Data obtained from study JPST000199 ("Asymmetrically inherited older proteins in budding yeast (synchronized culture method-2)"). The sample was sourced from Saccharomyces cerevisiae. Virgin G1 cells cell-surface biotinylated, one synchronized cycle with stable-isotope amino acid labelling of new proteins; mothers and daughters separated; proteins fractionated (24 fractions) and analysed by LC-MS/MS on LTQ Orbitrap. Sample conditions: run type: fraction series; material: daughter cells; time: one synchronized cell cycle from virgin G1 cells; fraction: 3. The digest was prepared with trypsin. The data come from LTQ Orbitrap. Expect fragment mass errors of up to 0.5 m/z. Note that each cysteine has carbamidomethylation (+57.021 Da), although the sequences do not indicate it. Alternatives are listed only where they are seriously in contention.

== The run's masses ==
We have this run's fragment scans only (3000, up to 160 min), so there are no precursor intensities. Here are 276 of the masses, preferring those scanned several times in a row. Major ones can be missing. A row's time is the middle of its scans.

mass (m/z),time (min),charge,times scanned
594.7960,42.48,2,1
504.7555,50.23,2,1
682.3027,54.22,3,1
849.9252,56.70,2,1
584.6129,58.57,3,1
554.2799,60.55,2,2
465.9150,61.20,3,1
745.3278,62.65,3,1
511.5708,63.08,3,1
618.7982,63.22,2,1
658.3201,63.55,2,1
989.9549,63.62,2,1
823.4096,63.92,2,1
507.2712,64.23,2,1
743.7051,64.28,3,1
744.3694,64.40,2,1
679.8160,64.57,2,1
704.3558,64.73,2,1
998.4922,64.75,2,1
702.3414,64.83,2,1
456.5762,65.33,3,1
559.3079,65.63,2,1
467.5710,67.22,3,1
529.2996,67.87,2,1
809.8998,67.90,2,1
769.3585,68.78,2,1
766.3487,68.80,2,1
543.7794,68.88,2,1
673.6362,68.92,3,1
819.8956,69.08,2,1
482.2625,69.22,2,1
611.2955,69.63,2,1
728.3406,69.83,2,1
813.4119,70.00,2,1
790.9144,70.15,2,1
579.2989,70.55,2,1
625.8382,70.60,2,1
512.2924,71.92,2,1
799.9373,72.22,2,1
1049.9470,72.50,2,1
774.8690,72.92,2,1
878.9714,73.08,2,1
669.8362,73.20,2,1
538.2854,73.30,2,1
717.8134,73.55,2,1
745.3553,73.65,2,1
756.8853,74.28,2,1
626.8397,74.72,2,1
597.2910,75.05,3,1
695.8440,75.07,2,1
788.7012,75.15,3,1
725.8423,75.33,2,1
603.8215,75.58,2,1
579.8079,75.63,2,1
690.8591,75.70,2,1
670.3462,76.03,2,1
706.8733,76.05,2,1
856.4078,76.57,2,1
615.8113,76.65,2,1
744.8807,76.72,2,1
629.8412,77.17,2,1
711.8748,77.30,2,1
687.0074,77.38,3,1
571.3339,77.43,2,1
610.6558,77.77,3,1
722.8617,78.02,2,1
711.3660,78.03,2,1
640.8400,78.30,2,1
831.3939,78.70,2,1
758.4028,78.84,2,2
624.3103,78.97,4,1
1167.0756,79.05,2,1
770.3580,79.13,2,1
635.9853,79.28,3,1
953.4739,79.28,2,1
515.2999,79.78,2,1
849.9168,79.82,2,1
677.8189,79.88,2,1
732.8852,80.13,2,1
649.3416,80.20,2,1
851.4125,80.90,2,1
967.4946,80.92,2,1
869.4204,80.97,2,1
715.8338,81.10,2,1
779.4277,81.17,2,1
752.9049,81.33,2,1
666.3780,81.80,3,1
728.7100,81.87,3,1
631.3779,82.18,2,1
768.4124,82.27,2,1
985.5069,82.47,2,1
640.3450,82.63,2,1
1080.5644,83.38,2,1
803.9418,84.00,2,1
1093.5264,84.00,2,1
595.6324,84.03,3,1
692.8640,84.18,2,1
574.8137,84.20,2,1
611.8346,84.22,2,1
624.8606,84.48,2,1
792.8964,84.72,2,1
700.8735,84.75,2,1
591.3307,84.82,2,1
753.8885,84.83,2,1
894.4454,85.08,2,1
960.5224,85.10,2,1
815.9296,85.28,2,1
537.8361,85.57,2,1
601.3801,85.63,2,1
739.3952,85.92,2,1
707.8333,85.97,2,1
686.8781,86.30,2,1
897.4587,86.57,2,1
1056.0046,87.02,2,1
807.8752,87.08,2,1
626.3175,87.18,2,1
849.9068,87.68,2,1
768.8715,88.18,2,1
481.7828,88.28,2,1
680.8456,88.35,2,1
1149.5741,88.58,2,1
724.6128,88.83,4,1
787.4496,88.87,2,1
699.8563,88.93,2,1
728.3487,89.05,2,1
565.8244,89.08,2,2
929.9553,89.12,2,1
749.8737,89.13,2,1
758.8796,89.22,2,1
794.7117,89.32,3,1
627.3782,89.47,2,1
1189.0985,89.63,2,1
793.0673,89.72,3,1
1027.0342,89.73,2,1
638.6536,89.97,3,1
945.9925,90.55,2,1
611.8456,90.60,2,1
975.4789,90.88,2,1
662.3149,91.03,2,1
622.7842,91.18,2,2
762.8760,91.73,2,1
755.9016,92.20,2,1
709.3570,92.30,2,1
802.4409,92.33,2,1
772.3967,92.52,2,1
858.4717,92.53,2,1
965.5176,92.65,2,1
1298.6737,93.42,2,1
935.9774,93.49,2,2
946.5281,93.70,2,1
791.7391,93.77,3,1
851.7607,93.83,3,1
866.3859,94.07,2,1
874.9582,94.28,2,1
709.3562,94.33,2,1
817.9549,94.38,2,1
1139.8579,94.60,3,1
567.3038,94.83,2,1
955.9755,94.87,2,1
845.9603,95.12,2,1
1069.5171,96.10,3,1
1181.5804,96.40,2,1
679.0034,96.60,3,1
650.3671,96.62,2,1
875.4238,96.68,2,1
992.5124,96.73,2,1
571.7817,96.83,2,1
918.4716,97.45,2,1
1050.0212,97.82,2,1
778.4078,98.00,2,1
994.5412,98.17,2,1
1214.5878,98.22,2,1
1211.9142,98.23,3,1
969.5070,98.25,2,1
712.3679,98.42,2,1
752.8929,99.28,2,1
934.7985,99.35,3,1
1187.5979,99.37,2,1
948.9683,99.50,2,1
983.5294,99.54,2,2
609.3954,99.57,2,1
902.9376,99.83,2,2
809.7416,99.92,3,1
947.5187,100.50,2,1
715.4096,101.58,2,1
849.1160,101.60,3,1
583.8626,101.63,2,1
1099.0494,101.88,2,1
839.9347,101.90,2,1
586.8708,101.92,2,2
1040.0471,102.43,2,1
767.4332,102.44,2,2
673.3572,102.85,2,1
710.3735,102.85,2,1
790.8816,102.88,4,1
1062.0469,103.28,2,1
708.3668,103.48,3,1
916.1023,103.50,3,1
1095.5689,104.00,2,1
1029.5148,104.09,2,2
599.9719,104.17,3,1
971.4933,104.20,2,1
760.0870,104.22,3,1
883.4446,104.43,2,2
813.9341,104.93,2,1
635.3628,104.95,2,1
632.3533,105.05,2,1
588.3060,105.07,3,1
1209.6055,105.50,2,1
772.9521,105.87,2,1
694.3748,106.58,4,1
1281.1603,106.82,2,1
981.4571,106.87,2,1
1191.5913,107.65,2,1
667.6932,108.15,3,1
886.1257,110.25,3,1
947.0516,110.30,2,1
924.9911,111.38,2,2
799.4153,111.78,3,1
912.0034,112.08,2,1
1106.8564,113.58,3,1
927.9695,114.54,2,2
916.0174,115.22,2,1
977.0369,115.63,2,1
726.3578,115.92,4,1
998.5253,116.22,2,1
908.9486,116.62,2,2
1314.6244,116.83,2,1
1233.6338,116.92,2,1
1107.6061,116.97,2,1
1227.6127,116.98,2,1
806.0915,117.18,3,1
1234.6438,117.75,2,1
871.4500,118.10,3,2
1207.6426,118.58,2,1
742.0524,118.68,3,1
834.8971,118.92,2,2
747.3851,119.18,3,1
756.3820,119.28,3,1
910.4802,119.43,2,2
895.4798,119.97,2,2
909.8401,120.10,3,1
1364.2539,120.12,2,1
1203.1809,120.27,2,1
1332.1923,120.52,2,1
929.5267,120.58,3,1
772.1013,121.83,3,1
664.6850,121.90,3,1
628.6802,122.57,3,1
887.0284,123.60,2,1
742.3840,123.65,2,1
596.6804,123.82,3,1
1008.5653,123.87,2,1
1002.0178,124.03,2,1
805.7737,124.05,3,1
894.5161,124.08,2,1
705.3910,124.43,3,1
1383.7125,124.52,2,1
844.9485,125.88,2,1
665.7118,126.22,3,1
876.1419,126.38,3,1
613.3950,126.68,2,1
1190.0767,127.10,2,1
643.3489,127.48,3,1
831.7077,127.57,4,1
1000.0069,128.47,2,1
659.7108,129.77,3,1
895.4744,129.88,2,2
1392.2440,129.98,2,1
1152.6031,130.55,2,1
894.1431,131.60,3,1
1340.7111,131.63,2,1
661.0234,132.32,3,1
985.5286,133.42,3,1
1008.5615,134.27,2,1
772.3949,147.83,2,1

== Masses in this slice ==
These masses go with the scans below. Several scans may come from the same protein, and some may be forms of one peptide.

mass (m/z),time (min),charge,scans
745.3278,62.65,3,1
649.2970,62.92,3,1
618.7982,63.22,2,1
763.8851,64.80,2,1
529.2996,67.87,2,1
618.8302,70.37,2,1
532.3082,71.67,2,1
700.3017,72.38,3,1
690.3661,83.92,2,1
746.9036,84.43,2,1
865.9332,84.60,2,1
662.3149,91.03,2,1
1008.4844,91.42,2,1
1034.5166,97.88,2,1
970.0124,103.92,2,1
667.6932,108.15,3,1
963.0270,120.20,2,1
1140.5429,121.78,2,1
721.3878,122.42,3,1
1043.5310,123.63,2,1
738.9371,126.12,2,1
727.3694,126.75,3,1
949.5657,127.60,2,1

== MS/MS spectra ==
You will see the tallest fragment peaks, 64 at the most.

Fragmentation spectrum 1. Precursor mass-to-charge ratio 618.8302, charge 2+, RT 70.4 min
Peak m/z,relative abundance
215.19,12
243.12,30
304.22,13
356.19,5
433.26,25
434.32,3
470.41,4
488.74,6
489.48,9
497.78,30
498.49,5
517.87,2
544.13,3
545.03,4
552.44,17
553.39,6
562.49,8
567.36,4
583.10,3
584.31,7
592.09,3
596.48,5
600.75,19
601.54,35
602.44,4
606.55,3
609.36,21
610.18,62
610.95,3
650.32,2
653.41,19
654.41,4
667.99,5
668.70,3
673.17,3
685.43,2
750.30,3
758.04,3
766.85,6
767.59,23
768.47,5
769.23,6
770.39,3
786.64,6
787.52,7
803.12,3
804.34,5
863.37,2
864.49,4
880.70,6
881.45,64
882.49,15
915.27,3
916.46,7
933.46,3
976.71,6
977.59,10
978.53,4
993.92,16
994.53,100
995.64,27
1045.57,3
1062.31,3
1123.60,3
Matched peaks:
* 552.44 = y(4)
* 653.41 = y(5)
* 767.59 = y(6)
* 881.45 = y(7)
* 994.53 = y(8)
* 497.78 = y(8)++
* 1123.60 = y(9)
* 243.12 = b(2)
* 356.19 = b(3)
* 470.41 = b(4)
* 584.31 = b(5)
* 685.43 = b(6)
* 750.30 = y(6)-NH3
* 863.37 = y(7)-H2O
* 864.49 = y(7)-NH3
* 977.59 = y(8)-NH3
* 567.36 = b(5)-NH3
* 215.19 = a(2)
* 610.18 = p-H2O++
* 553.39 = y(4) isotope
* 654.41 = y(5) isotope
* 768.47 = y(6) isotope
* 882.49 = y(7) isotope
* 978.53 = y(8)-NH3 isotope
* 995.64 = y(8) isotope
Top candidate: IEINNTLEER[Label:13C(6)] [99%]
Source protein: V-type proton ATPase subunit E (VMA4, P22203)

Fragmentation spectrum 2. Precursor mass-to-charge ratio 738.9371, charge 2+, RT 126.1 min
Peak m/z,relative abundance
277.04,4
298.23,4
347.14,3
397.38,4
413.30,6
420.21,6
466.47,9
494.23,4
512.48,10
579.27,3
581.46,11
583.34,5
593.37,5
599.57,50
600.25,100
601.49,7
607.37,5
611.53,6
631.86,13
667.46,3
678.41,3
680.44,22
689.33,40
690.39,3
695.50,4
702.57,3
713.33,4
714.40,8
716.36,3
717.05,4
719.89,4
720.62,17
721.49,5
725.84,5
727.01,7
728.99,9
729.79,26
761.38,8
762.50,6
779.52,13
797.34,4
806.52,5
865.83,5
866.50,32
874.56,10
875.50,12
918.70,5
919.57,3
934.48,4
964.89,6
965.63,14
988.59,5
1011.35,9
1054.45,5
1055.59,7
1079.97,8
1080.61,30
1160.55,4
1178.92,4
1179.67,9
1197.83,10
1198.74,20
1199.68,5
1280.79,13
Matched peaks: none
Top candidate: no confident match

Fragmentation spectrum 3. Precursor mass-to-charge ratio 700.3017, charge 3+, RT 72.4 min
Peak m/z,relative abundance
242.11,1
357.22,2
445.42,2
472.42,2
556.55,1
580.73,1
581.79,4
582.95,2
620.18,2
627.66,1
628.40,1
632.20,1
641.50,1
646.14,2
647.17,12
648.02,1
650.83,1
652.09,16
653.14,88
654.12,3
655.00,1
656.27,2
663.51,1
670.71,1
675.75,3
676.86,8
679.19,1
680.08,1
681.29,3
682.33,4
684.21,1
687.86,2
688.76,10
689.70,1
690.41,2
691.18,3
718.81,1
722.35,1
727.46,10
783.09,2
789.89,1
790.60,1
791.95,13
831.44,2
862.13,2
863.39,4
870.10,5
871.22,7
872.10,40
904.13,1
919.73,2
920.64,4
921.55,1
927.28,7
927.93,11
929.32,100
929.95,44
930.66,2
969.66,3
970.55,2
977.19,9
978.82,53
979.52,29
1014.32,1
Matched peaks:
* 727.46 = y(11)++
* 791.95 = y(12)++
* 872.10 = y(13)++
* 581.79 = y(13)+++
* 929.32 = y(14)++
* 620.18 = y(14)+++
* 978.82 = y(15)++
* 653.14 = y(15)+++
* 676.86 = y(16)+++
* 647.17 = y(10)++ or y(15)-H2O+++
Top candidate: AAVDCECEFQNLEHNEK[Label:13C(6)] [99%]
Source protein: Uncharacterized protein YPR148C (YPR148C, Q06523)

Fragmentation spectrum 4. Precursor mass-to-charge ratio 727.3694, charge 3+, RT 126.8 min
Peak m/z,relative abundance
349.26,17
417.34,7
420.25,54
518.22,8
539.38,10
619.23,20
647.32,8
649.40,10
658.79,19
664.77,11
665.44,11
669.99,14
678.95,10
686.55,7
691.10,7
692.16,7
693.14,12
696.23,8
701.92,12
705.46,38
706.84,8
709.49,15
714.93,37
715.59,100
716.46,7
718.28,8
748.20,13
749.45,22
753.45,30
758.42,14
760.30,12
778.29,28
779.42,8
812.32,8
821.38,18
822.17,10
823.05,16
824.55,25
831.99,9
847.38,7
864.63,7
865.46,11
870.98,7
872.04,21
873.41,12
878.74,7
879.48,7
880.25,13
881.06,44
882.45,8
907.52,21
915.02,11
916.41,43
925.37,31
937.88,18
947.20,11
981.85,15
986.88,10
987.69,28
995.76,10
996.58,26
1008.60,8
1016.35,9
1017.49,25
Matched peaks:
* 539.38 = y(5)
* 753.45 = y(7)
* 824.55 = y(8)
* 925.37 = y(9)
* 701.92 = y(14)++
* 758.42 = y(15)++
* 831.99 = y(16)++
* 882.45 = y(17)++
* 947.20 = y(18)++
* 417.34 = b(4)
* 518.22 = b(5)
* 665.44 = b(6)
* 778.29 = b(7)
* 865.46 = b(8)
* 678.95 = b(13)++
* 821.38 = b(16)++
* 907.52 = y(9)-H2O
* 647.32 = b(6)-H2O
* 847.38 = b(8)-H2O
* 669.99 = b(13)-H2O++
* 705.46 = b(14)-H2O++
* 996.58 = y(10) or y(19)++
* 779.42 = b(7) isotope
Top candidate: STVETFISSMTATADVLAMAK[Label:13C(6)] [99%]
Source protein: Cytochrome b-c1 complex subunit Rieske, mitochondrial (RIP1, P08067)

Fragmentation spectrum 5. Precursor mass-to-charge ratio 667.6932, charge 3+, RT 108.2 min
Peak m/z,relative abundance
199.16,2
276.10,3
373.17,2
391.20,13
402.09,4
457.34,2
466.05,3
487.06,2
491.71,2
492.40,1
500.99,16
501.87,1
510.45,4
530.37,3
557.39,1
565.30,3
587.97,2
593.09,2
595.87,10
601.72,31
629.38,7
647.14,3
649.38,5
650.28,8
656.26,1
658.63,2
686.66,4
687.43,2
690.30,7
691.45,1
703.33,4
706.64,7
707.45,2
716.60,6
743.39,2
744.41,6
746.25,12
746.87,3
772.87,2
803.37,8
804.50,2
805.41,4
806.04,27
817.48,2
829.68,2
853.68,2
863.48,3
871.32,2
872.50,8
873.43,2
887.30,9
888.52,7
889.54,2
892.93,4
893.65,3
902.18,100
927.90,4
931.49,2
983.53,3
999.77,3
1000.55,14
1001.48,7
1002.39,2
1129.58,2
Matched peaks:
* 1129.58 = y(9)
* 686.66 = y(11)++
* 872.50 = b(8)
* 1000.55 = b(9)
* 500.99 = b(9)++
Top candidate: TISLTNIEQQSQLNQRK [90%]
Source protein: Protein MGA2 (MGA2, P40578)

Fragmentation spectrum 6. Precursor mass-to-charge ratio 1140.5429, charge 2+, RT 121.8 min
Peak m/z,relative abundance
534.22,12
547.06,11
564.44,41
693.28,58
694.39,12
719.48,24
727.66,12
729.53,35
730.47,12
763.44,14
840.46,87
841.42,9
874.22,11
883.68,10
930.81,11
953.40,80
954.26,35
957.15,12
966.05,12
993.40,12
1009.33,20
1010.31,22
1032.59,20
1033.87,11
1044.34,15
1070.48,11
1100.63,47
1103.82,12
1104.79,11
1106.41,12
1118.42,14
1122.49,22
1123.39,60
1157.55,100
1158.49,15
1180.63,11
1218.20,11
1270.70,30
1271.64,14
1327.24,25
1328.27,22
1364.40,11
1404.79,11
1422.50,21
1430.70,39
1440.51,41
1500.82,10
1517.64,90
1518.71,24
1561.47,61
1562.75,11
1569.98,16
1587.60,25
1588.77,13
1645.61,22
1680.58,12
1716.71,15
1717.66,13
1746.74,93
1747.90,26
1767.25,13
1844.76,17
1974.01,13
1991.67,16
Matched peaks:
* 564.44 = y(4)
* 693.28 = y(5)
* 840.46 = y(6)
* 953.40 = y(7)
* 1100.63 = y(8)
* 1157.55 = y(9)
* 1270.70 = y(10)
* 1430.70 = y(11)
* 1517.64 = y(12)
* 1645.61 = y(13)
* 1746.74 = y(14)
* 966.05 = y(16)++
* 1009.33 = y(17)++
* 534.22 = b(5)
* 763.44 = b(7)
* 1010.31 = b(9)
* 1123.39 = b(10)
* 1180.63 = b(11)
* 1440.51 = b(13)
* 1587.60 = b(14)
* 1716.71 = b(15)
* 1844.76 = b(16)
* 1991.67 = b(17)
* 993.40 = b(9)-NH3
* 1106.41 = b(10)-NH3
* 1422.50 = b(13)-H2O
* 694.39 = y(5) isotope
* 841.42 = y(6) isotope
* 954.26 = y(7) isotope
* 1158.49 = y(9) isotope
* 1271.64 = y(10) isotope
* 1518.71 = y(12) isotope
* 1588.77 = b(14) isotope
* 1717.66 = b(15) isotope
* 1747.90 = y(14) isotope
Top candidate: FDSAITQSCLGFLFEQFNR [99%]
Source protein: Putative carboxymethylenebutenolidase (YDL086W, Q07505)

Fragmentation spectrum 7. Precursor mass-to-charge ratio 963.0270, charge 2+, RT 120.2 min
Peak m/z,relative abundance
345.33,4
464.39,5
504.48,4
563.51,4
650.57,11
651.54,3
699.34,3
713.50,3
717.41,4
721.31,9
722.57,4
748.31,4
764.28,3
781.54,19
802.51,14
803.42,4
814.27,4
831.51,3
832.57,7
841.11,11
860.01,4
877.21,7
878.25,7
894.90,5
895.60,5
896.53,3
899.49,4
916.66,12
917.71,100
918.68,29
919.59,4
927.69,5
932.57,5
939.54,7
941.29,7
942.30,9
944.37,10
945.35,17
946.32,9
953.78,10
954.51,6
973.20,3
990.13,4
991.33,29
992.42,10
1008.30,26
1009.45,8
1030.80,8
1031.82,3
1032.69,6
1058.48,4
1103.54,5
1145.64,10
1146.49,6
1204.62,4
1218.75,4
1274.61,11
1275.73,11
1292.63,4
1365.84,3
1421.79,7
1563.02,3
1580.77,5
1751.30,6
Matched peaks:
* 464.39 = y(4)
* 563.51 = y(5)
* 650.57 = y(6)
* 721.31 = y(7)
* 917.71 = y(9)
* 1030.80 = y(10)
* 1145.64 = y(11)
* 1274.61 = y(12)
* 1421.79 = y(13)
* 1008.30 = b(8)
* 1204.62 = b(10)
* 1275.73 = b(11)
* 802.51 = y(8)-H2O
* 899.49 = y(9)-H2O
* 878.25 = b(7)-NH3
* 991.33 = b(8)-NH3
* 953.78 = p-H2O++
* 651.54 = y(6) isotope
* 803.42 = y(8)-H2O isotope
* 918.68 = y(9) isotope
* 992.42 = b(8)-NH3 isotope
* 1009.45 = b(8) isotope
* 1031.82 = y(10) isotope
* 1146.49 = y(11) isotope
Top candidate: IFNEFEDIPVASVLGIR[Label:13C(6)] [99%]
Source protein: Ino eighty subunit 1 (IES1, P43579)

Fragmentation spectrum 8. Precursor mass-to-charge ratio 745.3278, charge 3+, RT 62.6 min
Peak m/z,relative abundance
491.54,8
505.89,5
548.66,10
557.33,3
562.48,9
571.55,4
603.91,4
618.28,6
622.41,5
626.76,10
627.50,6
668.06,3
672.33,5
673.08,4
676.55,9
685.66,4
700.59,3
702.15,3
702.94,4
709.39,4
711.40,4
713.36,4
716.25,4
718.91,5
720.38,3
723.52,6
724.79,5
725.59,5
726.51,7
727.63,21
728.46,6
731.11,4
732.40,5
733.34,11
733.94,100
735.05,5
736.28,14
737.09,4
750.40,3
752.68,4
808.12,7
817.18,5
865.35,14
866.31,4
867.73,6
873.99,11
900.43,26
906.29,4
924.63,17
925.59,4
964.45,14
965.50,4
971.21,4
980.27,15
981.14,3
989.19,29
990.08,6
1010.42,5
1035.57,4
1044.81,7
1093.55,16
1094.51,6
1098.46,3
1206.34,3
Matched peaks:
* 622.41 = y(5)
* 750.40 = y(6)
* 865.35 = y(7)
* 964.45 = y(8)
* 1093.55 = y(9)
* 603.91 = y(10)++
* 672.33 = y(11)++
* 873.99 = y(14)++
* 924.63 = y(15)++
* 989.19 = y(16)++
* 732.40 = y(6)-H2O
* 733.34 = y(6)-NH3
* 713.36 = b(6)-H2O
* 1010.42 = b(8)-H2O
* 562.48 = b(9)-H2O++
* 626.76 = b(10)-H2O++
* 676.55 = b(11)-H2O++
* 733.94 = b(12)-H2O++
* 980.27 = b(16)++ or y(16)-H2O++
* 866.31 = y(7) isotope
* 965.50 = y(8) isotope
* 1094.51 = y(9) isotope
Top candidate: EKETNECHIEVDQMTNEK [99%]
Source protein: Regulator of Ty1 transposition protein 107 (RTT107, P38850)

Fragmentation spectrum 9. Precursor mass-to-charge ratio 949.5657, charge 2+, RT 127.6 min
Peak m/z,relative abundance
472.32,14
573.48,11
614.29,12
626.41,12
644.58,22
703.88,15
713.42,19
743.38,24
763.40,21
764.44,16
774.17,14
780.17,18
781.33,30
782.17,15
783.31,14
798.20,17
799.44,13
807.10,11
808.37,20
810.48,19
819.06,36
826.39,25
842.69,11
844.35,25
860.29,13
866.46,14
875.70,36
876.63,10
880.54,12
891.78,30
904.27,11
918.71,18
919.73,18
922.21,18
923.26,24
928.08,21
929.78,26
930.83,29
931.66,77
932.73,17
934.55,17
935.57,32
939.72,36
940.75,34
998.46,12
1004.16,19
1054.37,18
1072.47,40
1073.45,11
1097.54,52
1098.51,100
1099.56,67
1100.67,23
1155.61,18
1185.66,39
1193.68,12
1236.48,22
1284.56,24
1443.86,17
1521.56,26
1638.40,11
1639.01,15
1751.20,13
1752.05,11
Matched peaks:
* 472.32 = y(4)
* 573.48 = y(5)
* 743.38 = y(7)
* 844.35 = y(8)
* 1072.47 = y(10)
* 1185.66 = y(11)
* 1284.56 = y(12)
* 807.10 = y(15)++
* 614.29 = b(6)
* 713.42 = b(7)
* 826.39 = b(8)
* 1054.37 = b(10)
* 1155.61 = b(11)
* 1639.01 = b(16)
* 626.41 = y(6)-H2O
* 808.37 = b(8)-H2O
* 923.26 = b(9)-H2O
* 1236.48 = b(12)-H2O
* 1073.45 = y(10) isotope
Top candidate: ALTEQAVIDLTVATLVLK [99%]
Source protein: Bifunctional purine biosynthesis protein ADE16 (ADE16, P54113)

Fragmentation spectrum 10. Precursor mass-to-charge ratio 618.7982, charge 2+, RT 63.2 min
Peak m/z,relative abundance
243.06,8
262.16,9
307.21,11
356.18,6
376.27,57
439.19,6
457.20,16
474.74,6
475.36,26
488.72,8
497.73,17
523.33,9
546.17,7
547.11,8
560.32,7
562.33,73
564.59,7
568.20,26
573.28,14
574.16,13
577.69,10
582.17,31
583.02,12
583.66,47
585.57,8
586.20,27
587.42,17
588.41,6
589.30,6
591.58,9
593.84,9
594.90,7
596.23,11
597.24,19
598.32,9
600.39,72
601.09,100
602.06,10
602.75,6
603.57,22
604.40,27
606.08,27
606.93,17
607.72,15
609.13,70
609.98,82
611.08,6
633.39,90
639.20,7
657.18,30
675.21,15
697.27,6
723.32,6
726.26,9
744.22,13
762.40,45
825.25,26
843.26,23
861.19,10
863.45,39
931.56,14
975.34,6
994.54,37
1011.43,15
Matched peaks:
* 262.16 = y(2)
* 376.27 = y(3)
* 562.33 = y(5)
* 633.39 = y(6)
* 762.40 = y(7)
* 863.45 = y(8)
* 994.54 = y(9)
* 497.73 = y(9)++
* 243.06 = b(2)
* 604.40 = b(5)
* 356.18 = b(3)-H2O
* 457.20 = b(4)-H2O
* 475.36 = y(4) or b(4)
* 609.98 = p-H2O++
Top candidate: EIMTEASVNSR [99%]
Source protein: SET domain-containing protein 3 (SET3, P36124)

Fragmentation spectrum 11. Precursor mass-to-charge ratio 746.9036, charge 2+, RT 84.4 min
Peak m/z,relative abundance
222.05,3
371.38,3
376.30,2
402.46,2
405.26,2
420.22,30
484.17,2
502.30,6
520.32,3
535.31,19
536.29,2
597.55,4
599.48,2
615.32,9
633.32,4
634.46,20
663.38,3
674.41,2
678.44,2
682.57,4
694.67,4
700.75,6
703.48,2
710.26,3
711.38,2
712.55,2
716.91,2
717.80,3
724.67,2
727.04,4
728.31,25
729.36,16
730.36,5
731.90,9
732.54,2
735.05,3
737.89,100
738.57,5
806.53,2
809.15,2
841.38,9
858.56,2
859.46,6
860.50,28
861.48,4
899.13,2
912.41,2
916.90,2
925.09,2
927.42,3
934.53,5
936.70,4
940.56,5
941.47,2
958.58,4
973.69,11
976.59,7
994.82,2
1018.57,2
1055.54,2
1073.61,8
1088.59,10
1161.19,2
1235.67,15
Matched peaks:
* 420.22 = y(4)
* 535.31 = y(5)
* 634.46 = y(6)
* 860.50 = y(8)
* 973.69 = y(9)
* 1088.59 = y(10)
* 1235.67 = y(11)
* 682.57 = y(12)++
* 405.26 = b(3)
* 520.32 = b(4)
* 633.32 = b(5)
* 859.46 = b(7)
* 958.58 = b(8)
* 1073.61 = b(9)
* 502.30 = b(4)-H2O
* 615.32 = b(5)-H2O
* 728.31 = b(6)-H2O
* 841.38 = b(7)-H2O
* 940.56 = b(8)-H2O
* 737.89 = p-H2O++
* 536.29 = y(5) isotope
* 861.48 = y(8) isotope
Top candidate: EKFDIIIVDTSGR [99%]
Source protein: Signal recognition particle subunit SRP54 (SRP54, P20424)

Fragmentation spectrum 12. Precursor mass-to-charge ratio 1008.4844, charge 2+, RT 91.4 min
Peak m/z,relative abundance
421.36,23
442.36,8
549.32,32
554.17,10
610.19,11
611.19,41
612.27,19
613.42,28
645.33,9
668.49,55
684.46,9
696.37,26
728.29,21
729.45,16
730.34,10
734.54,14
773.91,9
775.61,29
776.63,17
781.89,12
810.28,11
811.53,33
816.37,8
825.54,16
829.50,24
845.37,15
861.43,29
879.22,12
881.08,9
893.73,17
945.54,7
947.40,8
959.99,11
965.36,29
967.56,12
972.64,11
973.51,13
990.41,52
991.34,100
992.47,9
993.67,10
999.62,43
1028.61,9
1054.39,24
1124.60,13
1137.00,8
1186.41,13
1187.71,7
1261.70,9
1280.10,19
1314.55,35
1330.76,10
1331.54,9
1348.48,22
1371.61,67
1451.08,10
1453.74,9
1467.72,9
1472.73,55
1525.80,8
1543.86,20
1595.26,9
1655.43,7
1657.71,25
Matched peaks:
* 668.49 = y(5)
* 967.56 = y(8)
* 1054.39 = y(9)
* 1314.55 = y(11)
* 1371.61 = y(12)
* 1472.73 = y(13)
* 1543.86 = y(14)
* 1657.71 = y(15)
* 829.50 = y(15)++
* 645.33 = b(6)
* 1348.48 = b(13)
* 945.54 = b(9)-NH3
* 999.62 = p-H2O++
Top candidate: CVVNATGPYSDAILQMDR[Label:13C(6)] [99%]
Source protein: Glycerol-3-phosphate dehydrogenase, mitochondrial (GUT2, P32191)

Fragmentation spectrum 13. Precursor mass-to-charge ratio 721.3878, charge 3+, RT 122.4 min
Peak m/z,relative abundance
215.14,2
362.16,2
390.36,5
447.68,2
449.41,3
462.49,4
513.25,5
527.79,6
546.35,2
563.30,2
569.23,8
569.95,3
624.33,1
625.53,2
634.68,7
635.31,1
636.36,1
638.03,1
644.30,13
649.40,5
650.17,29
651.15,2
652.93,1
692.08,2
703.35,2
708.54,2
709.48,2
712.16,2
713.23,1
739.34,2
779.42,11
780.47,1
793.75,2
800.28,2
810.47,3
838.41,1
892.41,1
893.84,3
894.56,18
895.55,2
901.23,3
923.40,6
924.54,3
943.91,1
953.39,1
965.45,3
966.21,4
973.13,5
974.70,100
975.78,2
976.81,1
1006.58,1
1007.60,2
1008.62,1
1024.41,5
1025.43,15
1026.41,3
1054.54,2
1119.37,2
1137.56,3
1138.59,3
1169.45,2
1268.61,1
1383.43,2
Matched peaks:
* 569.23 = y(5)
* 779.42 = y(7)
* 390.36 = y(7)++
* 894.56 = y(8)
* 447.68 = y(8)++
* 1025.43 = y(9)
* 569.95 = y(10)++
* 712.16 = y(13)++
* 974.70 = y(18)++
* 215.14 = b(2)
* 739.34 = b(7)
* 1024.41 = b(10)
* 1137.56 = b(11)
* 1268.61 = b(12)
* 965.45 = y(18)-H2O++
* 780.47 = y(7) isotope
* 895.55 = y(8) isotope
* 1026.41 = y(9) isotope
Top candidate: TIPITNVVDAIMDPLNSSQK[Label:13C(6)] [90%]
Source protein: Protein SLY1 (SLY1, P22213)

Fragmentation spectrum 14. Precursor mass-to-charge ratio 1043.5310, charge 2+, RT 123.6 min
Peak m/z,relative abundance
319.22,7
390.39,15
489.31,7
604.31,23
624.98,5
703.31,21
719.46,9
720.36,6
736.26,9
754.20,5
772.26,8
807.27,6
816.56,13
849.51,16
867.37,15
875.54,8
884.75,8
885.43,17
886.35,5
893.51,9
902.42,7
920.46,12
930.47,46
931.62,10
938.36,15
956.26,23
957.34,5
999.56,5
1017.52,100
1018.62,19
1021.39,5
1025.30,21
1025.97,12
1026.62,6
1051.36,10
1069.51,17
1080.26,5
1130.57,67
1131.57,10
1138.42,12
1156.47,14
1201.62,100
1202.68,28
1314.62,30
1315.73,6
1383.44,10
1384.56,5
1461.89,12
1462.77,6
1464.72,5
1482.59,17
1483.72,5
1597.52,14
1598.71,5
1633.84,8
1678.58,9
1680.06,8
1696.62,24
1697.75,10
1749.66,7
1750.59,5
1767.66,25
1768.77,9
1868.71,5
Matched peaks:
* 319.22 = y(3)
* 390.39 = y(4)
* 489.31 = y(5)
* 604.31 = y(6)
* 703.31 = y(7)
* 816.56 = y(8)
* 930.47 = y(9)
* 1017.52 = y(10)
* 1130.57 = y(11)
* 1201.62 = y(12)
* 1314.62 = y(13)
* 1461.89 = y(14)
* 1633.84 = y(16)
* 624.98 = b(6)
* 772.26 = b(7)
* 885.43 = b(8)
* 956.26 = b(9)
* 1069.51 = b(10)
* 1156.47 = b(11)
* 1383.44 = b(13)
* 1482.59 = b(14)
* 1597.52 = b(15)
* 1696.62 = b(16)
* 1767.66 = b(17)
* 1868.71 = b(18)
* 999.56 = y(10)-H2O
* 754.20 = b(7)-H2O
* 867.37 = b(8)-H2O
* 938.36 = b(9)-H2O
* 1051.36 = b(10)-H2O
* 1138.42 = b(11)-H2O
* 1464.72 = b(14)-H2O
* 1678.58 = b(16)-H2O
* 1749.66 = b(17)-H2O
* 886.35 = b(8) isotope
* 931.62 = y(9) isotope
* 957.34 = b(9) isotope
* 1018.62 = y(10) isotope
* 1131.57 = y(11) isotope
* 1202.68 = y(12) isotope
* 1315.73 = y(13) isotope
* 1384.56 = b(13) isotope
* 1462.77 = y(14) isotope
* 1483.72 = b(14) isotope
* 1598.71 = b(15) isotope
* 1697.75 = b(16) isotope
* 1750.59 = b(17)-H2O isotope
* 1768.77 = b(17) isotope
Top candidate: MSSFGDFIALSNIVDVATAK [99%]
Source protein: Bifunctional purine biosynthesis protein ADE16 (ADE16, P54113)

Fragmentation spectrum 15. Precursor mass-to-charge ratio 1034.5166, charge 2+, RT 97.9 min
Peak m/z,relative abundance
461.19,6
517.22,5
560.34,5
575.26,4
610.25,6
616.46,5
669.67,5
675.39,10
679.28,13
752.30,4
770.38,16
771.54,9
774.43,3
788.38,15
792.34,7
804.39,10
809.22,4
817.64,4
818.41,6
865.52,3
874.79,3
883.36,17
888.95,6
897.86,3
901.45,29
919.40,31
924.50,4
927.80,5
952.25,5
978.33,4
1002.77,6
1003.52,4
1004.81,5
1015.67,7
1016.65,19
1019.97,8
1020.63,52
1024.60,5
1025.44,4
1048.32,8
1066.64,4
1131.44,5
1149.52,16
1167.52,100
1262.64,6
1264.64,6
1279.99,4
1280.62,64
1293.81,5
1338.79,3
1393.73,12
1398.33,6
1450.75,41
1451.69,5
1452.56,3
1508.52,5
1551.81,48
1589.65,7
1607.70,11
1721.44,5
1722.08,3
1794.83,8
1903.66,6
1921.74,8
Matched peaks:
* 461.19 = y(4)
* 560.34 = y(5)
* 804.39 = y(7)
* 919.40 = y(8)
* 1020.63 = y(9)
* 1167.52 = y(10)
* 1280.62 = y(11)
* 1393.73 = y(12)
* 1450.75 = y(13)
* 1551.81 = y(14)
* 897.86 = y(17)++
* 517.22 = b(5)
* 788.38 = b(8)
* 901.45 = b(9)
* 1264.64 = b(12)
* 1607.70 = b(15)
* 1003.52 = y(9)-NH3
* 1262.64 = y(11)-H2O
* 888.95 = y(17)-H2O++
* 770.38 = b(8)-H2O
* 883.36 = b(9)-H2O
* 1589.65 = b(15)-H2O
* 675.39 = y(6) or b(7)
* 1149.52 = b(11) or y(10)-H2O
* 771.54 = b(8)-H2O isotope
* 1451.69 = y(13) isotope
Top candidate: LCSGVTGLLFTDEDVNTVK [99%]
Source protein: Ribosome assembly factor MRT4 (MRT4, P33201)

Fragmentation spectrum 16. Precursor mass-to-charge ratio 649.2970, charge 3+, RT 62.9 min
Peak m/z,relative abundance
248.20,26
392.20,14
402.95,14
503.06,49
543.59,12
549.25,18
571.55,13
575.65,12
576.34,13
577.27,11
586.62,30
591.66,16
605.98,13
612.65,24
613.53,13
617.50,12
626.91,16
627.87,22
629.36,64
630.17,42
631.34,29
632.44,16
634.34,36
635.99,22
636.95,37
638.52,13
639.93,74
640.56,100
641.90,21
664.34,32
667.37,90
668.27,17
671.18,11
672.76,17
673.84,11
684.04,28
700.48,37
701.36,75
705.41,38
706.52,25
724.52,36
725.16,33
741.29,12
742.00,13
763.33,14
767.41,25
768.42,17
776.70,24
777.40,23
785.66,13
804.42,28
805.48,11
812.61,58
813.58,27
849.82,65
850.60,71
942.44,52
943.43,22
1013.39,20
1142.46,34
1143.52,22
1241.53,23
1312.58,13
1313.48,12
Matched peaks:
* 248.20 = y(2)
* 634.34 = y(5)
* 705.41 = y(6)
* 804.42 = y(7)
* 402.95 = y(7)++
* 503.06 = y(9)++
* 641.90 = y(11)++
* 549.25 = b(4)
* 664.34 = b(5)
* 942.44 = b(7)
* 1013.39 = b(8)
* 1142.46 = b(9)
* 1241.53 = b(10)
* 1312.58 = b(11)
* 785.66 = b(13)++
* 849.82 = b(14)++
* 805.48 = y(7) isotope
* 943.43 = b(7) isotope
* 1143.52 = b(9) isotope
* 1313.48 = b(11) isotope
Top candidate: RNYDDYDAEVAKEETK [99%]
Source protein: Histone H2A.Z-specific chaperone CHZ1 (CHZ1, P40019)

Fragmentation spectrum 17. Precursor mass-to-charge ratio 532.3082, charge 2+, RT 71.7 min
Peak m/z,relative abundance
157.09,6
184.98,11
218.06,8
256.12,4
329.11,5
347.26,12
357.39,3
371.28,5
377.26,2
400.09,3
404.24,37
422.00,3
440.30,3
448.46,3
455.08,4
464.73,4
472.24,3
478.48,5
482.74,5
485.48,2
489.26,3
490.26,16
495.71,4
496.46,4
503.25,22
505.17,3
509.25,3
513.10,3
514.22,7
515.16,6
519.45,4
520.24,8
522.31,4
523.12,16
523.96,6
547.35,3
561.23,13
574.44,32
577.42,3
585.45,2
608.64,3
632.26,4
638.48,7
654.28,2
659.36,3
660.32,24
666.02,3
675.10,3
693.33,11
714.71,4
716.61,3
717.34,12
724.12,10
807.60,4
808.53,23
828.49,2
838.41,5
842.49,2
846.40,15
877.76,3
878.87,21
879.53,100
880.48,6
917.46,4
Matched peaks:
* 509.25 = y(5)
* 347.26 = y(7)++
* 808.53 = y(8)
* 879.53 = y(9)
* 184.98 = b(2)
* 256.12 = b(3)
* 371.28 = b(4)
* 654.28 = b(7)
* 157.09 = a(2)
* 693.33 = y(7) or b(8)-H2O
* 523.12 = p-H2O++
* 880.48 = y(9) isotope
Top candidate: AIADLAVGEAK[Label:13C(6)] [70%]
Source protein: External NADH-ubiquinone oxidoreductase 1, mitochondrial (NDE1, P40215), if the peptide is right

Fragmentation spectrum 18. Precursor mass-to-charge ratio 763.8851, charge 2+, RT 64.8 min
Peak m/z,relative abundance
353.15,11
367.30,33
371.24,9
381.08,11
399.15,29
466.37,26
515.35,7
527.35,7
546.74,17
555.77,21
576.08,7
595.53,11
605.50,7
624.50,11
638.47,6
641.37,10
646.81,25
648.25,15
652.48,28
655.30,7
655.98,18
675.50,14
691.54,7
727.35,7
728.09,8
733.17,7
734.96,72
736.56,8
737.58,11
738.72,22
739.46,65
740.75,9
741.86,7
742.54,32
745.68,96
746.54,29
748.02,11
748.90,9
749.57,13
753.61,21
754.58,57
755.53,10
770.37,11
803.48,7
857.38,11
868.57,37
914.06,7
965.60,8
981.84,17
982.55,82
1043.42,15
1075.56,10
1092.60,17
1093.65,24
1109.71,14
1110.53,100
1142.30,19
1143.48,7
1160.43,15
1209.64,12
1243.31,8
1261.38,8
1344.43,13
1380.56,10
Matched peaks:
* 367.30 = y(3)
* 466.37 = y(4)
* 595.53 = y(5)
* 652.48 = y(6)
* 739.46 = y(7)
* 868.57 = y(8)
* 982.55 = y(9)
* 1110.53 = y(10)
* 555.77 = y(10)++
* 1209.64 = y(11)
* 605.50 = y(11)++
* 655.98 = y(12)++
* 1160.43 = b(11)
* 965.60 = y(9)-NH3
* 1092.60 = y(10)-H2O
* 399.15 = b(4)-H2O
* 527.35 = b(5)-H2O
* 641.37 = b(6)-H2O
* 770.37 = b(7)-H2O
* 857.38 = b(8)-H2O
* 1043.42 = b(10)-H2O
* 754.58 = p-H2O++
Top candidate: ESTVQNESGEVTLK[Label:13C(6)] [99%]
Source protein: RNA-binding protein NAB6 (NAB6, Q03735)

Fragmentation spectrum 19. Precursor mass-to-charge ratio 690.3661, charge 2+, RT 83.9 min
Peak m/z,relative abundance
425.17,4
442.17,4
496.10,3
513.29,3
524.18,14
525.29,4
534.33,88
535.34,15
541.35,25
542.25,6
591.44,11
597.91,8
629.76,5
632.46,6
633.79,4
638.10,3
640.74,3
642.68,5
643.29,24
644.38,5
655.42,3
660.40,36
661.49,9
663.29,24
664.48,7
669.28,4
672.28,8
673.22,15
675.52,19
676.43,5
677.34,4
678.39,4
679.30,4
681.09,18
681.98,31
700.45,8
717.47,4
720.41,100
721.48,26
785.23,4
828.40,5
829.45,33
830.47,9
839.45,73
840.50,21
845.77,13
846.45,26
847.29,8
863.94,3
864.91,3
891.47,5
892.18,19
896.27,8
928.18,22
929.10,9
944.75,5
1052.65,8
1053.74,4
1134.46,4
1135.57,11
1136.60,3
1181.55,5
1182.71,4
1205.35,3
Matched peaks:
* 669.28 = y(5)
* 839.45 = y(7)
* 1052.65 = y(9)
* 591.44 = y(10)++
* 442.17 = b(4)
* 541.35 = b(5)
* 524.18 = b(5)-NH3
* 513.29 = a(5)
* 525.29 = b(5)-NH3 isotope
* 542.25 = b(5) isotope
* 1053.74 = y(9) isotope
Top candidate: VVENVLGEPFDR[Label:13C(6)] [99%]
Source protein: U3 small nucleolar RNA-associated protein 10 (UTP10, P42945)

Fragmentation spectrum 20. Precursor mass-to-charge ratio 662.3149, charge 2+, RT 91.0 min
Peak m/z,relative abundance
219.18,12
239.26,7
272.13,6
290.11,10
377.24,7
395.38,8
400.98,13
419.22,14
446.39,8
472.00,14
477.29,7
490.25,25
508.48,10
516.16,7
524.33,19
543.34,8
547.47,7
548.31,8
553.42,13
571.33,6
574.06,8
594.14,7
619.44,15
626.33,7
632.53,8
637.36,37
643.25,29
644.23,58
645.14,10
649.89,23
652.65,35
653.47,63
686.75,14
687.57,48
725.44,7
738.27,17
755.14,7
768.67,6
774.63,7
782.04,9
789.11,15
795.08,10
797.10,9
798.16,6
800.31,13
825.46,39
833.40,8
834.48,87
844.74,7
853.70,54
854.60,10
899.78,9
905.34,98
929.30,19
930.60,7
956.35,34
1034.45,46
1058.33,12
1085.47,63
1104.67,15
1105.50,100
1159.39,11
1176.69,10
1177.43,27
Matched peaks:
* 395.38 = y(3)
* 524.33 = y(4)
* 687.57 = y(5)
* 834.48 = y(6)
* 905.34 = y(7)
* 1034.45 = y(8)
* 1105.50 = y(9)
* 553.42 = y(9)++
* 219.18 = b(2)
* 290.11 = b(3)
* 419.22 = b(4)
* 490.25 = b(5)
* 637.36 = b(6)
* 800.31 = b(7)
* 929.30 = b(8)
* 1058.33 = b(9)
* 377.24 = y(3)-H2O
* 272.13 = b(3)-H2O
* 400.98 = b(4)-H2O
* 653.47 = p-H2O++
Top candidate: SMAEAFYEELK[Label:13C(6)] [99%]
Source protein: FACT complex subunit POB3 (POB3, Q04636)

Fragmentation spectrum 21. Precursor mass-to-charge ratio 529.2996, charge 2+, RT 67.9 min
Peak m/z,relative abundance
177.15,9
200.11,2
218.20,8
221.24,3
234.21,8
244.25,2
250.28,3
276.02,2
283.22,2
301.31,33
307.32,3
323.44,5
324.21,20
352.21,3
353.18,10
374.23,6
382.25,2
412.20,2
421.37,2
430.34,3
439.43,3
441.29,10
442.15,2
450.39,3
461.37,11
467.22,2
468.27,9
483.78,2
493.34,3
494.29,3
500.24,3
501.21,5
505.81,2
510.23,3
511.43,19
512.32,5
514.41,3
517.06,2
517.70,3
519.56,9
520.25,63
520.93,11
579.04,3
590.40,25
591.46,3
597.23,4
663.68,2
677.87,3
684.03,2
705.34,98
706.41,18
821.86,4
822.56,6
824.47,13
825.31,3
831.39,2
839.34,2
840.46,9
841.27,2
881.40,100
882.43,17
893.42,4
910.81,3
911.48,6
Matched peaks: none
Top candidate: unknown

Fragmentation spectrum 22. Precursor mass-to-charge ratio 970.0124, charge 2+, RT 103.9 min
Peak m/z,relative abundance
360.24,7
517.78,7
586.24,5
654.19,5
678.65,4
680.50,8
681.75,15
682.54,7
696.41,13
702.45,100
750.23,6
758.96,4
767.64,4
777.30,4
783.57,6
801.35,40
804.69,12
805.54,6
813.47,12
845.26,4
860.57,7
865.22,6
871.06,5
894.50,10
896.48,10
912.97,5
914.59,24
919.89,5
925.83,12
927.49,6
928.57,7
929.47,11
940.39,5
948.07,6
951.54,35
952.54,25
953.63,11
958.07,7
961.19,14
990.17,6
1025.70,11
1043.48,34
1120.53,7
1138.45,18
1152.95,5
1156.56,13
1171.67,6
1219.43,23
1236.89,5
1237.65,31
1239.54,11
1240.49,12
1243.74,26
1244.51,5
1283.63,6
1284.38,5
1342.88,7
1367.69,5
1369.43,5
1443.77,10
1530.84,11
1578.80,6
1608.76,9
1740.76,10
Matched peaks:
* 702.45 = y(5)
* 801.35 = y(6)
* 914.59 = y(7)
* 1043.48 = y(8)
* 1156.56 = y(9)
* 1243.74 = y(10)
* 1342.88 = y(11)
* 1443.77 = y(12)
* 1530.84 = y(13)
* 1740.76 = y(15)
* 871.06 = y(15)++
* 696.41 = b(7)
* 783.57 = b(8)
* 896.48 = b(9)
* 1025.70 = b(10)
* 1237.65 = b(12)
* 1578.80 = b(15)
* 813.47 = y(14)-H2O++
* 1120.53 = b(11)-H2O
* 1138.45 = b(11) or y(9)-H2O
* 961.19 = p-H2O++
Top candidate: TPPISTVSIEIVPDEWR [99%]
Source protein: mRNA transport regulator MTR10 (MTR10, Q99189)

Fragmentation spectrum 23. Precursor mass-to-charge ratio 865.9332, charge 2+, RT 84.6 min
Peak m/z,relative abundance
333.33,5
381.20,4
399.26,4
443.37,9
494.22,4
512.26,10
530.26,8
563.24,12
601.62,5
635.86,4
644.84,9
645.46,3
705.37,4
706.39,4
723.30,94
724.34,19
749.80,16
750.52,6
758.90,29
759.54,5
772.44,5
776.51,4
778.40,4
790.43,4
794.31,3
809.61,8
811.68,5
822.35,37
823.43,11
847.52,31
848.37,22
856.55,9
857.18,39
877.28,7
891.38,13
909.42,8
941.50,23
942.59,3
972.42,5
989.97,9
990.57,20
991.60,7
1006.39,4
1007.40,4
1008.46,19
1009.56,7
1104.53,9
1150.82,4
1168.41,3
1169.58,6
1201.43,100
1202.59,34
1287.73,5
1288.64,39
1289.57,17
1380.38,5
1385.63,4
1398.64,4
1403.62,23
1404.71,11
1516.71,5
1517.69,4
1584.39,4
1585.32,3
Matched peaks:
* 941.50 = y(8)
* 1104.53 = y(9)
* 1201.43 = y(10)
* 1288.64 = y(11)
* 644.84 = y(11)++
* 1403.62 = y(12)
* 1516.71 = y(13)
* 758.90 = y(13)++
* 809.61 = y(14)++
* 443.37 = b(4)
* 530.26 = b(5)
* 790.43 = b(7)
* 635.86 = y(11)-H2O++
* 1385.63 = y(12)-H2O
* 512.26 = b(5)-H2O
* 772.44 = b(7)-H2O
* 857.18 = p-H2O++
* 942.59 = y(8) isotope
* 1202.59 = y(10) isotope
* 1289.57 = y(11) isotope
* 1404.71 = y(12) isotope
* 1517.69 = y(13) isotope
Top candidate: ITIDSPYLVCTEGEK[Label:13C(6)] [99%]
Source protein: Ribosome assembly factor MRT4 (MRT4, P33201)

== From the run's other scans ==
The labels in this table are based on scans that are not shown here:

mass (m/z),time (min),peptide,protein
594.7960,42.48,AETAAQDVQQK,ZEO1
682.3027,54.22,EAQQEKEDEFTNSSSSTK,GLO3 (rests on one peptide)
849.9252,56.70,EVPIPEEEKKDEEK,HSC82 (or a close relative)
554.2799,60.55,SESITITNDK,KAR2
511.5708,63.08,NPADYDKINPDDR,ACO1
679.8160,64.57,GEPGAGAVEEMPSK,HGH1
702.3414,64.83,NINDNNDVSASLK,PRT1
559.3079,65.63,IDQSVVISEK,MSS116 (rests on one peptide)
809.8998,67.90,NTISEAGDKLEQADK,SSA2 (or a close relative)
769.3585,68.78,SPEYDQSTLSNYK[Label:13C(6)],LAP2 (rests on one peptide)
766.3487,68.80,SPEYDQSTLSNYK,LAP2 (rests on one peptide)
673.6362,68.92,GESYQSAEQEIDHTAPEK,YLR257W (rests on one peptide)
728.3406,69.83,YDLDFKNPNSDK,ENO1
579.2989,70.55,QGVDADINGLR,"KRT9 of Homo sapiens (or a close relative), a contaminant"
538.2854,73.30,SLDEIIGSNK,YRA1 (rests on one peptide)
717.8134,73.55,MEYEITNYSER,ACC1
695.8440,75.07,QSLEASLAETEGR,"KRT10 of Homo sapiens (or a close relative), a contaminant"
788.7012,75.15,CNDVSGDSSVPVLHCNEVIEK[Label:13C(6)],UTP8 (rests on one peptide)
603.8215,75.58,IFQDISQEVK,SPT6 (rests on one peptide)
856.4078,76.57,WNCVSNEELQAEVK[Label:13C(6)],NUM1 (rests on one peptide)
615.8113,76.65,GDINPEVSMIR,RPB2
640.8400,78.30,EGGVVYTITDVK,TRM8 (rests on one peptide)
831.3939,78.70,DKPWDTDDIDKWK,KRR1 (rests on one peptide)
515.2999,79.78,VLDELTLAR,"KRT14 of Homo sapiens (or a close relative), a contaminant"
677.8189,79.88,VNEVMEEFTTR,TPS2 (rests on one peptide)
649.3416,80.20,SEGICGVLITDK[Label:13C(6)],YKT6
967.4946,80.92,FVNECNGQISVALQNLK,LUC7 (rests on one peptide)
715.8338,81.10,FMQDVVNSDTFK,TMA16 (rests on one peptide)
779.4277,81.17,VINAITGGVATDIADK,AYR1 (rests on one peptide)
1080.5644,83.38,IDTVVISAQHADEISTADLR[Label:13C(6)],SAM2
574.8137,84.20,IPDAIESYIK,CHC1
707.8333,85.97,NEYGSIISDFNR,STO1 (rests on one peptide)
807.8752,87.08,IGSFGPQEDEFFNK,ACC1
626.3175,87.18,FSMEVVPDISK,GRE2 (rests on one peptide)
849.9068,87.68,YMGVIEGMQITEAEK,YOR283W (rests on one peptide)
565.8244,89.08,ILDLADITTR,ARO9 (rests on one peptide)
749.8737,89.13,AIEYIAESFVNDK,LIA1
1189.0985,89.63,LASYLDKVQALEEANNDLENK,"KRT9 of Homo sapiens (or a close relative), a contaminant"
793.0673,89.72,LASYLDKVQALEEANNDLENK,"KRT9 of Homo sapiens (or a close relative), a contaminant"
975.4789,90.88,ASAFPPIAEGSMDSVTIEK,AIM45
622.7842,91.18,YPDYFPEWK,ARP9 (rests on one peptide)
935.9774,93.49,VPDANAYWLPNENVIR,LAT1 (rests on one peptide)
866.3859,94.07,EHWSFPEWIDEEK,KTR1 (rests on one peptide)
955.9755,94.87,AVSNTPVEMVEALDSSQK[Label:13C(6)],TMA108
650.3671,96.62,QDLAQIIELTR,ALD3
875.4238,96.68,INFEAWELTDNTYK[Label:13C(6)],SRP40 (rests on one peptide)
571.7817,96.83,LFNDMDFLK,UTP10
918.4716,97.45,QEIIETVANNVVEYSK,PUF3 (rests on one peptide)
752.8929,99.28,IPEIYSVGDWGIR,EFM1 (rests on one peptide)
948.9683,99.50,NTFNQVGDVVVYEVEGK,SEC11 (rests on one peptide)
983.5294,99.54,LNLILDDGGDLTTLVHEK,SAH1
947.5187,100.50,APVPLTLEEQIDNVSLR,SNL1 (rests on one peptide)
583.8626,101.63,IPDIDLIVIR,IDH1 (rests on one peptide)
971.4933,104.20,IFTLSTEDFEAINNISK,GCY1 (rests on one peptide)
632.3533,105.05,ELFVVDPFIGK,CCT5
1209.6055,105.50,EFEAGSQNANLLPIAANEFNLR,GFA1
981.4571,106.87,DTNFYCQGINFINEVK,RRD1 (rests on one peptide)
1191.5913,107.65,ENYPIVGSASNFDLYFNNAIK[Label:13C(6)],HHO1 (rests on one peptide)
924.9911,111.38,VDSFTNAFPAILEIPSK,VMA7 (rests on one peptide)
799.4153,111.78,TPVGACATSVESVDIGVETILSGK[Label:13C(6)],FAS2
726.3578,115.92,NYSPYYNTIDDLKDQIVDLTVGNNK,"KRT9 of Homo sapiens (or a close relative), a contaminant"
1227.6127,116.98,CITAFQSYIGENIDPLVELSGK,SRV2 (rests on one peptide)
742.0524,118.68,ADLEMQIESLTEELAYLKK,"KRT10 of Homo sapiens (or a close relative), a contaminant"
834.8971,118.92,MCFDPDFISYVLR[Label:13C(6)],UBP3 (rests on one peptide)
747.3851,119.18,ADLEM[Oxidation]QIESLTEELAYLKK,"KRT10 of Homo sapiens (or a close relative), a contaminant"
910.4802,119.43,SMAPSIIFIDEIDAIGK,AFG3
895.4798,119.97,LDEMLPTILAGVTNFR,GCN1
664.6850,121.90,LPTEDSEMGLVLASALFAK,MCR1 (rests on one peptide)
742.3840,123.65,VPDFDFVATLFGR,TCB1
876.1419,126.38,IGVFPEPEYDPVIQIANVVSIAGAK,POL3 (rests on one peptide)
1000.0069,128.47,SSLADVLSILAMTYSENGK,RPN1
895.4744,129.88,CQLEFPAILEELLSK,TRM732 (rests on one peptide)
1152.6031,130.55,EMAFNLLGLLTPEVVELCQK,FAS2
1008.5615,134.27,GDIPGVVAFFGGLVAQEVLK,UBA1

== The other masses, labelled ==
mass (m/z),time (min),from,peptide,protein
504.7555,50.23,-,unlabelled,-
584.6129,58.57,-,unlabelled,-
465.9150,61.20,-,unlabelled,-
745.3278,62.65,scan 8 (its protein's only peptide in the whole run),EKETNECHIEVDQMTNEK,RTT107 (rests on one peptide)
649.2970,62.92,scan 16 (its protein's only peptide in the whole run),RNYDDYDAEVAKEETK,CHZ1 (rests on one peptide)
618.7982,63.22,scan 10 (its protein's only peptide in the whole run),EIMTEASVNSR,SET3 (rests on one peptide)
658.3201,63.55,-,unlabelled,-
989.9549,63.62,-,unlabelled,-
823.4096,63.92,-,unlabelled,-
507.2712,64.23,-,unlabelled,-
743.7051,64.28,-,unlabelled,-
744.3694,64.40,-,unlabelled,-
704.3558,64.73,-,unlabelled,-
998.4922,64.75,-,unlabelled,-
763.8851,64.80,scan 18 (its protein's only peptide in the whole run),ESTVQNESGEVTLK[Label:13C(6)],NAB6 (rests on one peptide)
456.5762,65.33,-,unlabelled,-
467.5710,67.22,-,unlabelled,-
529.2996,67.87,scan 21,unlabelled,-
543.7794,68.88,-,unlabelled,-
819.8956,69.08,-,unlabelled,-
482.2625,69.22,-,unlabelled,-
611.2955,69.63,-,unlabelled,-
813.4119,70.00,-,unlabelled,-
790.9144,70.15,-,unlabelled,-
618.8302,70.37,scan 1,IEINNTLEER[Label:13C(6)],VMA4
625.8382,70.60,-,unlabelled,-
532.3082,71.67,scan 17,AIADLAVGEAK[Label:13C(6)] (uncertain),"NDE1, if the peptide is right"
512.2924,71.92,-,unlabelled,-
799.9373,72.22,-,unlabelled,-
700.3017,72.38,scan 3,AAVDCECEFQNLEHNEK[Label:13C(6)],YPR148C
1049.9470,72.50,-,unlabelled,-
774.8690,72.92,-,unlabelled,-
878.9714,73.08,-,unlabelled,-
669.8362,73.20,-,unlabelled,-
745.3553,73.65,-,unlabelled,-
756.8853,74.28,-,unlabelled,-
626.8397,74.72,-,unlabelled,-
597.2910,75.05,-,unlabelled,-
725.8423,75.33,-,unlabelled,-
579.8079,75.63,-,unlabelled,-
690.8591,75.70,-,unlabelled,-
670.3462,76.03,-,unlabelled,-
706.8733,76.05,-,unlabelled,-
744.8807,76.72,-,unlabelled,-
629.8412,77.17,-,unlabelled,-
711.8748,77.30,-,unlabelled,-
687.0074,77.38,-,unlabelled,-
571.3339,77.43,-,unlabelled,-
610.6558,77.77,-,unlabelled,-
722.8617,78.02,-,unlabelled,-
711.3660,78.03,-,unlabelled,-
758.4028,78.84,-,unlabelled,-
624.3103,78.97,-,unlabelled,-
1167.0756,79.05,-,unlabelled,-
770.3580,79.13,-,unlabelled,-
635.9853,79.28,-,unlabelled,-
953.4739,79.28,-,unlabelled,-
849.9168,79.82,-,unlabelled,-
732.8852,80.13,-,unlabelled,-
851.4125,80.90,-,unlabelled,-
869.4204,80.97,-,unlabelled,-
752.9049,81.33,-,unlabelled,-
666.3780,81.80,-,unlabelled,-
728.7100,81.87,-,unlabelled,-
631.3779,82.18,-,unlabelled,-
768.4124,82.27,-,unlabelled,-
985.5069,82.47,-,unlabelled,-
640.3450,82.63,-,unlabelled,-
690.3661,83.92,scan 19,VVENVLGEPFDR[Label:13C(6)],UTP10
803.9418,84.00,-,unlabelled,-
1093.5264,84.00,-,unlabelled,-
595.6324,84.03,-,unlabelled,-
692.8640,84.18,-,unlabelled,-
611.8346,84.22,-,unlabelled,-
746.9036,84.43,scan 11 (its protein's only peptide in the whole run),EKFDIIIVDTSGR,SRP54 (rests on one peptide)
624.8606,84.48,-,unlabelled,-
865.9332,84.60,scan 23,ITIDSPYLVCTEGEK[Label:13C(6)],MRT4
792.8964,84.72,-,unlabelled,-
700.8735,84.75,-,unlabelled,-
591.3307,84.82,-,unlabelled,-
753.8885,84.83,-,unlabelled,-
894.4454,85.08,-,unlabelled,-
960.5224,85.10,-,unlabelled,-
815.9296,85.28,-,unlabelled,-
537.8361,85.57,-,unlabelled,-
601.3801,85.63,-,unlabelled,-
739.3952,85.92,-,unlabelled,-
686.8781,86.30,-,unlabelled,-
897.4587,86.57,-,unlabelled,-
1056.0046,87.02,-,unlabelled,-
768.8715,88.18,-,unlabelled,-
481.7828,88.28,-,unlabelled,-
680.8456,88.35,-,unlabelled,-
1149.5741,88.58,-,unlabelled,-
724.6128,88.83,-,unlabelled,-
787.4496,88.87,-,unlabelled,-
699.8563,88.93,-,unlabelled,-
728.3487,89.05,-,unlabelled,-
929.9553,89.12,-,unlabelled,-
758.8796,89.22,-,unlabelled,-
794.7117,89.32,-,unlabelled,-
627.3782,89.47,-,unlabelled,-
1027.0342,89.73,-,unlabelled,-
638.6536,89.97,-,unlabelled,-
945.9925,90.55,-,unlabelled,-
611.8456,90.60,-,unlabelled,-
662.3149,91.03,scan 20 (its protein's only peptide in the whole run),SMAEAFYEELK[Label:13C(6)],POB3 (rests on one peptide)
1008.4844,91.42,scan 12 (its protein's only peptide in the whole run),CVVNATGPYSDAILQMDR[Label:13C(6)],GUT2 (rests on one peptide)
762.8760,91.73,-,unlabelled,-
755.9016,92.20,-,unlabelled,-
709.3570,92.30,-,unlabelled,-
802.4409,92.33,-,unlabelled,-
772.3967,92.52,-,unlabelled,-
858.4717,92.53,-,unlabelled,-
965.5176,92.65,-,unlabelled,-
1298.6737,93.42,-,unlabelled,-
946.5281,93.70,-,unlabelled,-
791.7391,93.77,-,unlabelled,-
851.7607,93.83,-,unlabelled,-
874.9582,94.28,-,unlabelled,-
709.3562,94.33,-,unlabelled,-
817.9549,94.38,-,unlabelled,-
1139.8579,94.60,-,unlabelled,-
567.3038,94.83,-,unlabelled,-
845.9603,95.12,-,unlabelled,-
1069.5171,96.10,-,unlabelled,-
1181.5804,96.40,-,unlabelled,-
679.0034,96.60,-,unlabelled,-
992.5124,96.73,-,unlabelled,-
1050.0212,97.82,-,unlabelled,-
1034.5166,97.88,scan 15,LCSGVTGLLFTDEDVNTVK,MRT4
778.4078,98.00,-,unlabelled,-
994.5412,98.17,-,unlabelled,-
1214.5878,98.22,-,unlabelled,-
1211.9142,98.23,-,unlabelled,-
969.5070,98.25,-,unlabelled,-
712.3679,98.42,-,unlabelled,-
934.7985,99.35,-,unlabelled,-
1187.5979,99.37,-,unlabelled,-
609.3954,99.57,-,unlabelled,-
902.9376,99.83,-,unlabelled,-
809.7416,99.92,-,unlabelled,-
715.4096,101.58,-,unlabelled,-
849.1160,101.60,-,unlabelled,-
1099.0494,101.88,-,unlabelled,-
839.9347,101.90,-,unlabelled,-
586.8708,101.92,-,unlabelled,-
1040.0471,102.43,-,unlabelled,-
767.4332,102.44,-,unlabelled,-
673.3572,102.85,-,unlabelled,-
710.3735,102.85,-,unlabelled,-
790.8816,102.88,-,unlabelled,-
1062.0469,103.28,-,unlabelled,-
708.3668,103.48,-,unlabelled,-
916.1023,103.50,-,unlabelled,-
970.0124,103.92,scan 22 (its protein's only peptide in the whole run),TPPISTVSIEIVPDEWR,MTR10 (rests on one peptide)
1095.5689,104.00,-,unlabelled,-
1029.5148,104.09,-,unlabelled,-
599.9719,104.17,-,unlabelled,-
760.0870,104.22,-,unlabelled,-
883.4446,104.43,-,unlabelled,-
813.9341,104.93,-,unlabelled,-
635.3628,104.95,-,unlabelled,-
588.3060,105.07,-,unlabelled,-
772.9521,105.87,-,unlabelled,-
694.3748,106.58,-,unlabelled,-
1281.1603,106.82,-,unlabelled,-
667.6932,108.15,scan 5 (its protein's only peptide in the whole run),TISLTNIEQQSQLNQRK,MGA2 (rests on one peptide)
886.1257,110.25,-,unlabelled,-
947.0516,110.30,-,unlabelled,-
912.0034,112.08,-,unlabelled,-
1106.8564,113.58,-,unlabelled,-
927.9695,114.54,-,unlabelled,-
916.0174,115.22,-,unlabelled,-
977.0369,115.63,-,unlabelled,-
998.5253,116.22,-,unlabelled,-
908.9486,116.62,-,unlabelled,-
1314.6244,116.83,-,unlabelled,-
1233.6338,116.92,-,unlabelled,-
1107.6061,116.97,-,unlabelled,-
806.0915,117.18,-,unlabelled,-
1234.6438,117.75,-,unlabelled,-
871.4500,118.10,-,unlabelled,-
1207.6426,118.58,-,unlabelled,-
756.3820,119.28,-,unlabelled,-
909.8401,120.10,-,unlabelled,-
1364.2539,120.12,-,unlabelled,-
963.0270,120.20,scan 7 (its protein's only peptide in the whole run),IFNEFEDIPVASVLGIR[Label:13C(6)],IES1 (rests on one peptide)
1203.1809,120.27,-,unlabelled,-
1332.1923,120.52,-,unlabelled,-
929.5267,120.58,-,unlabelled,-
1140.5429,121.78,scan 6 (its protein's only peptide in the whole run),FDSAITQSCLGFLFEQFNR,YDL086W (rests on one peptide)
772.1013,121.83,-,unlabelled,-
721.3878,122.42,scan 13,TIPITNVVDAIMDPLNSSQK[Label:13C(6)],SLY1
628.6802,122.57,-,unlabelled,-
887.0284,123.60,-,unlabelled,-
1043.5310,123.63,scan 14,MSSFGDFIALSNIVDVATAK,ADE16
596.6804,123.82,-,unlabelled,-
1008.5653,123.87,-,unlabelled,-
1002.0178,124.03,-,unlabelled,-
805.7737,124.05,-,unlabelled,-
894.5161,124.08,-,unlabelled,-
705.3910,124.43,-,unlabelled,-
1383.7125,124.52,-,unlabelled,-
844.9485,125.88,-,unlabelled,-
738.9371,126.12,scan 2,unlabelled,-
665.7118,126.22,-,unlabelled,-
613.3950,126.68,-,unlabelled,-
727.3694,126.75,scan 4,STVETFISSMTATADVLAMAK[Label:13C(6)],RIP1
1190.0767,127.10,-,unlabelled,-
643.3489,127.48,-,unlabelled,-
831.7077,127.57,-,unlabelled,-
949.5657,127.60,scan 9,ALTEQAVIDLTVATLVLK,ADE16
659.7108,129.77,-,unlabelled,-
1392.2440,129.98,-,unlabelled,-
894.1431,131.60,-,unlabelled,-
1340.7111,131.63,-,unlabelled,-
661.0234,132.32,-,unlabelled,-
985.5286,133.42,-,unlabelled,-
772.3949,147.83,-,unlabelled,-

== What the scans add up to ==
- Scans 9 and 14: 2 peptides of Bifunctional purine biosynthesis protein ADE16 (ADE16, P54113). These scans cover residues 311-330 and 408-425 of its 591 residues.
- Scans 15 and 23: 2 peptides of Ribosome assembly factor MRT4 (MRT4, P33201). These scans cover residues 95-113 and 180-194 of its 236 residues.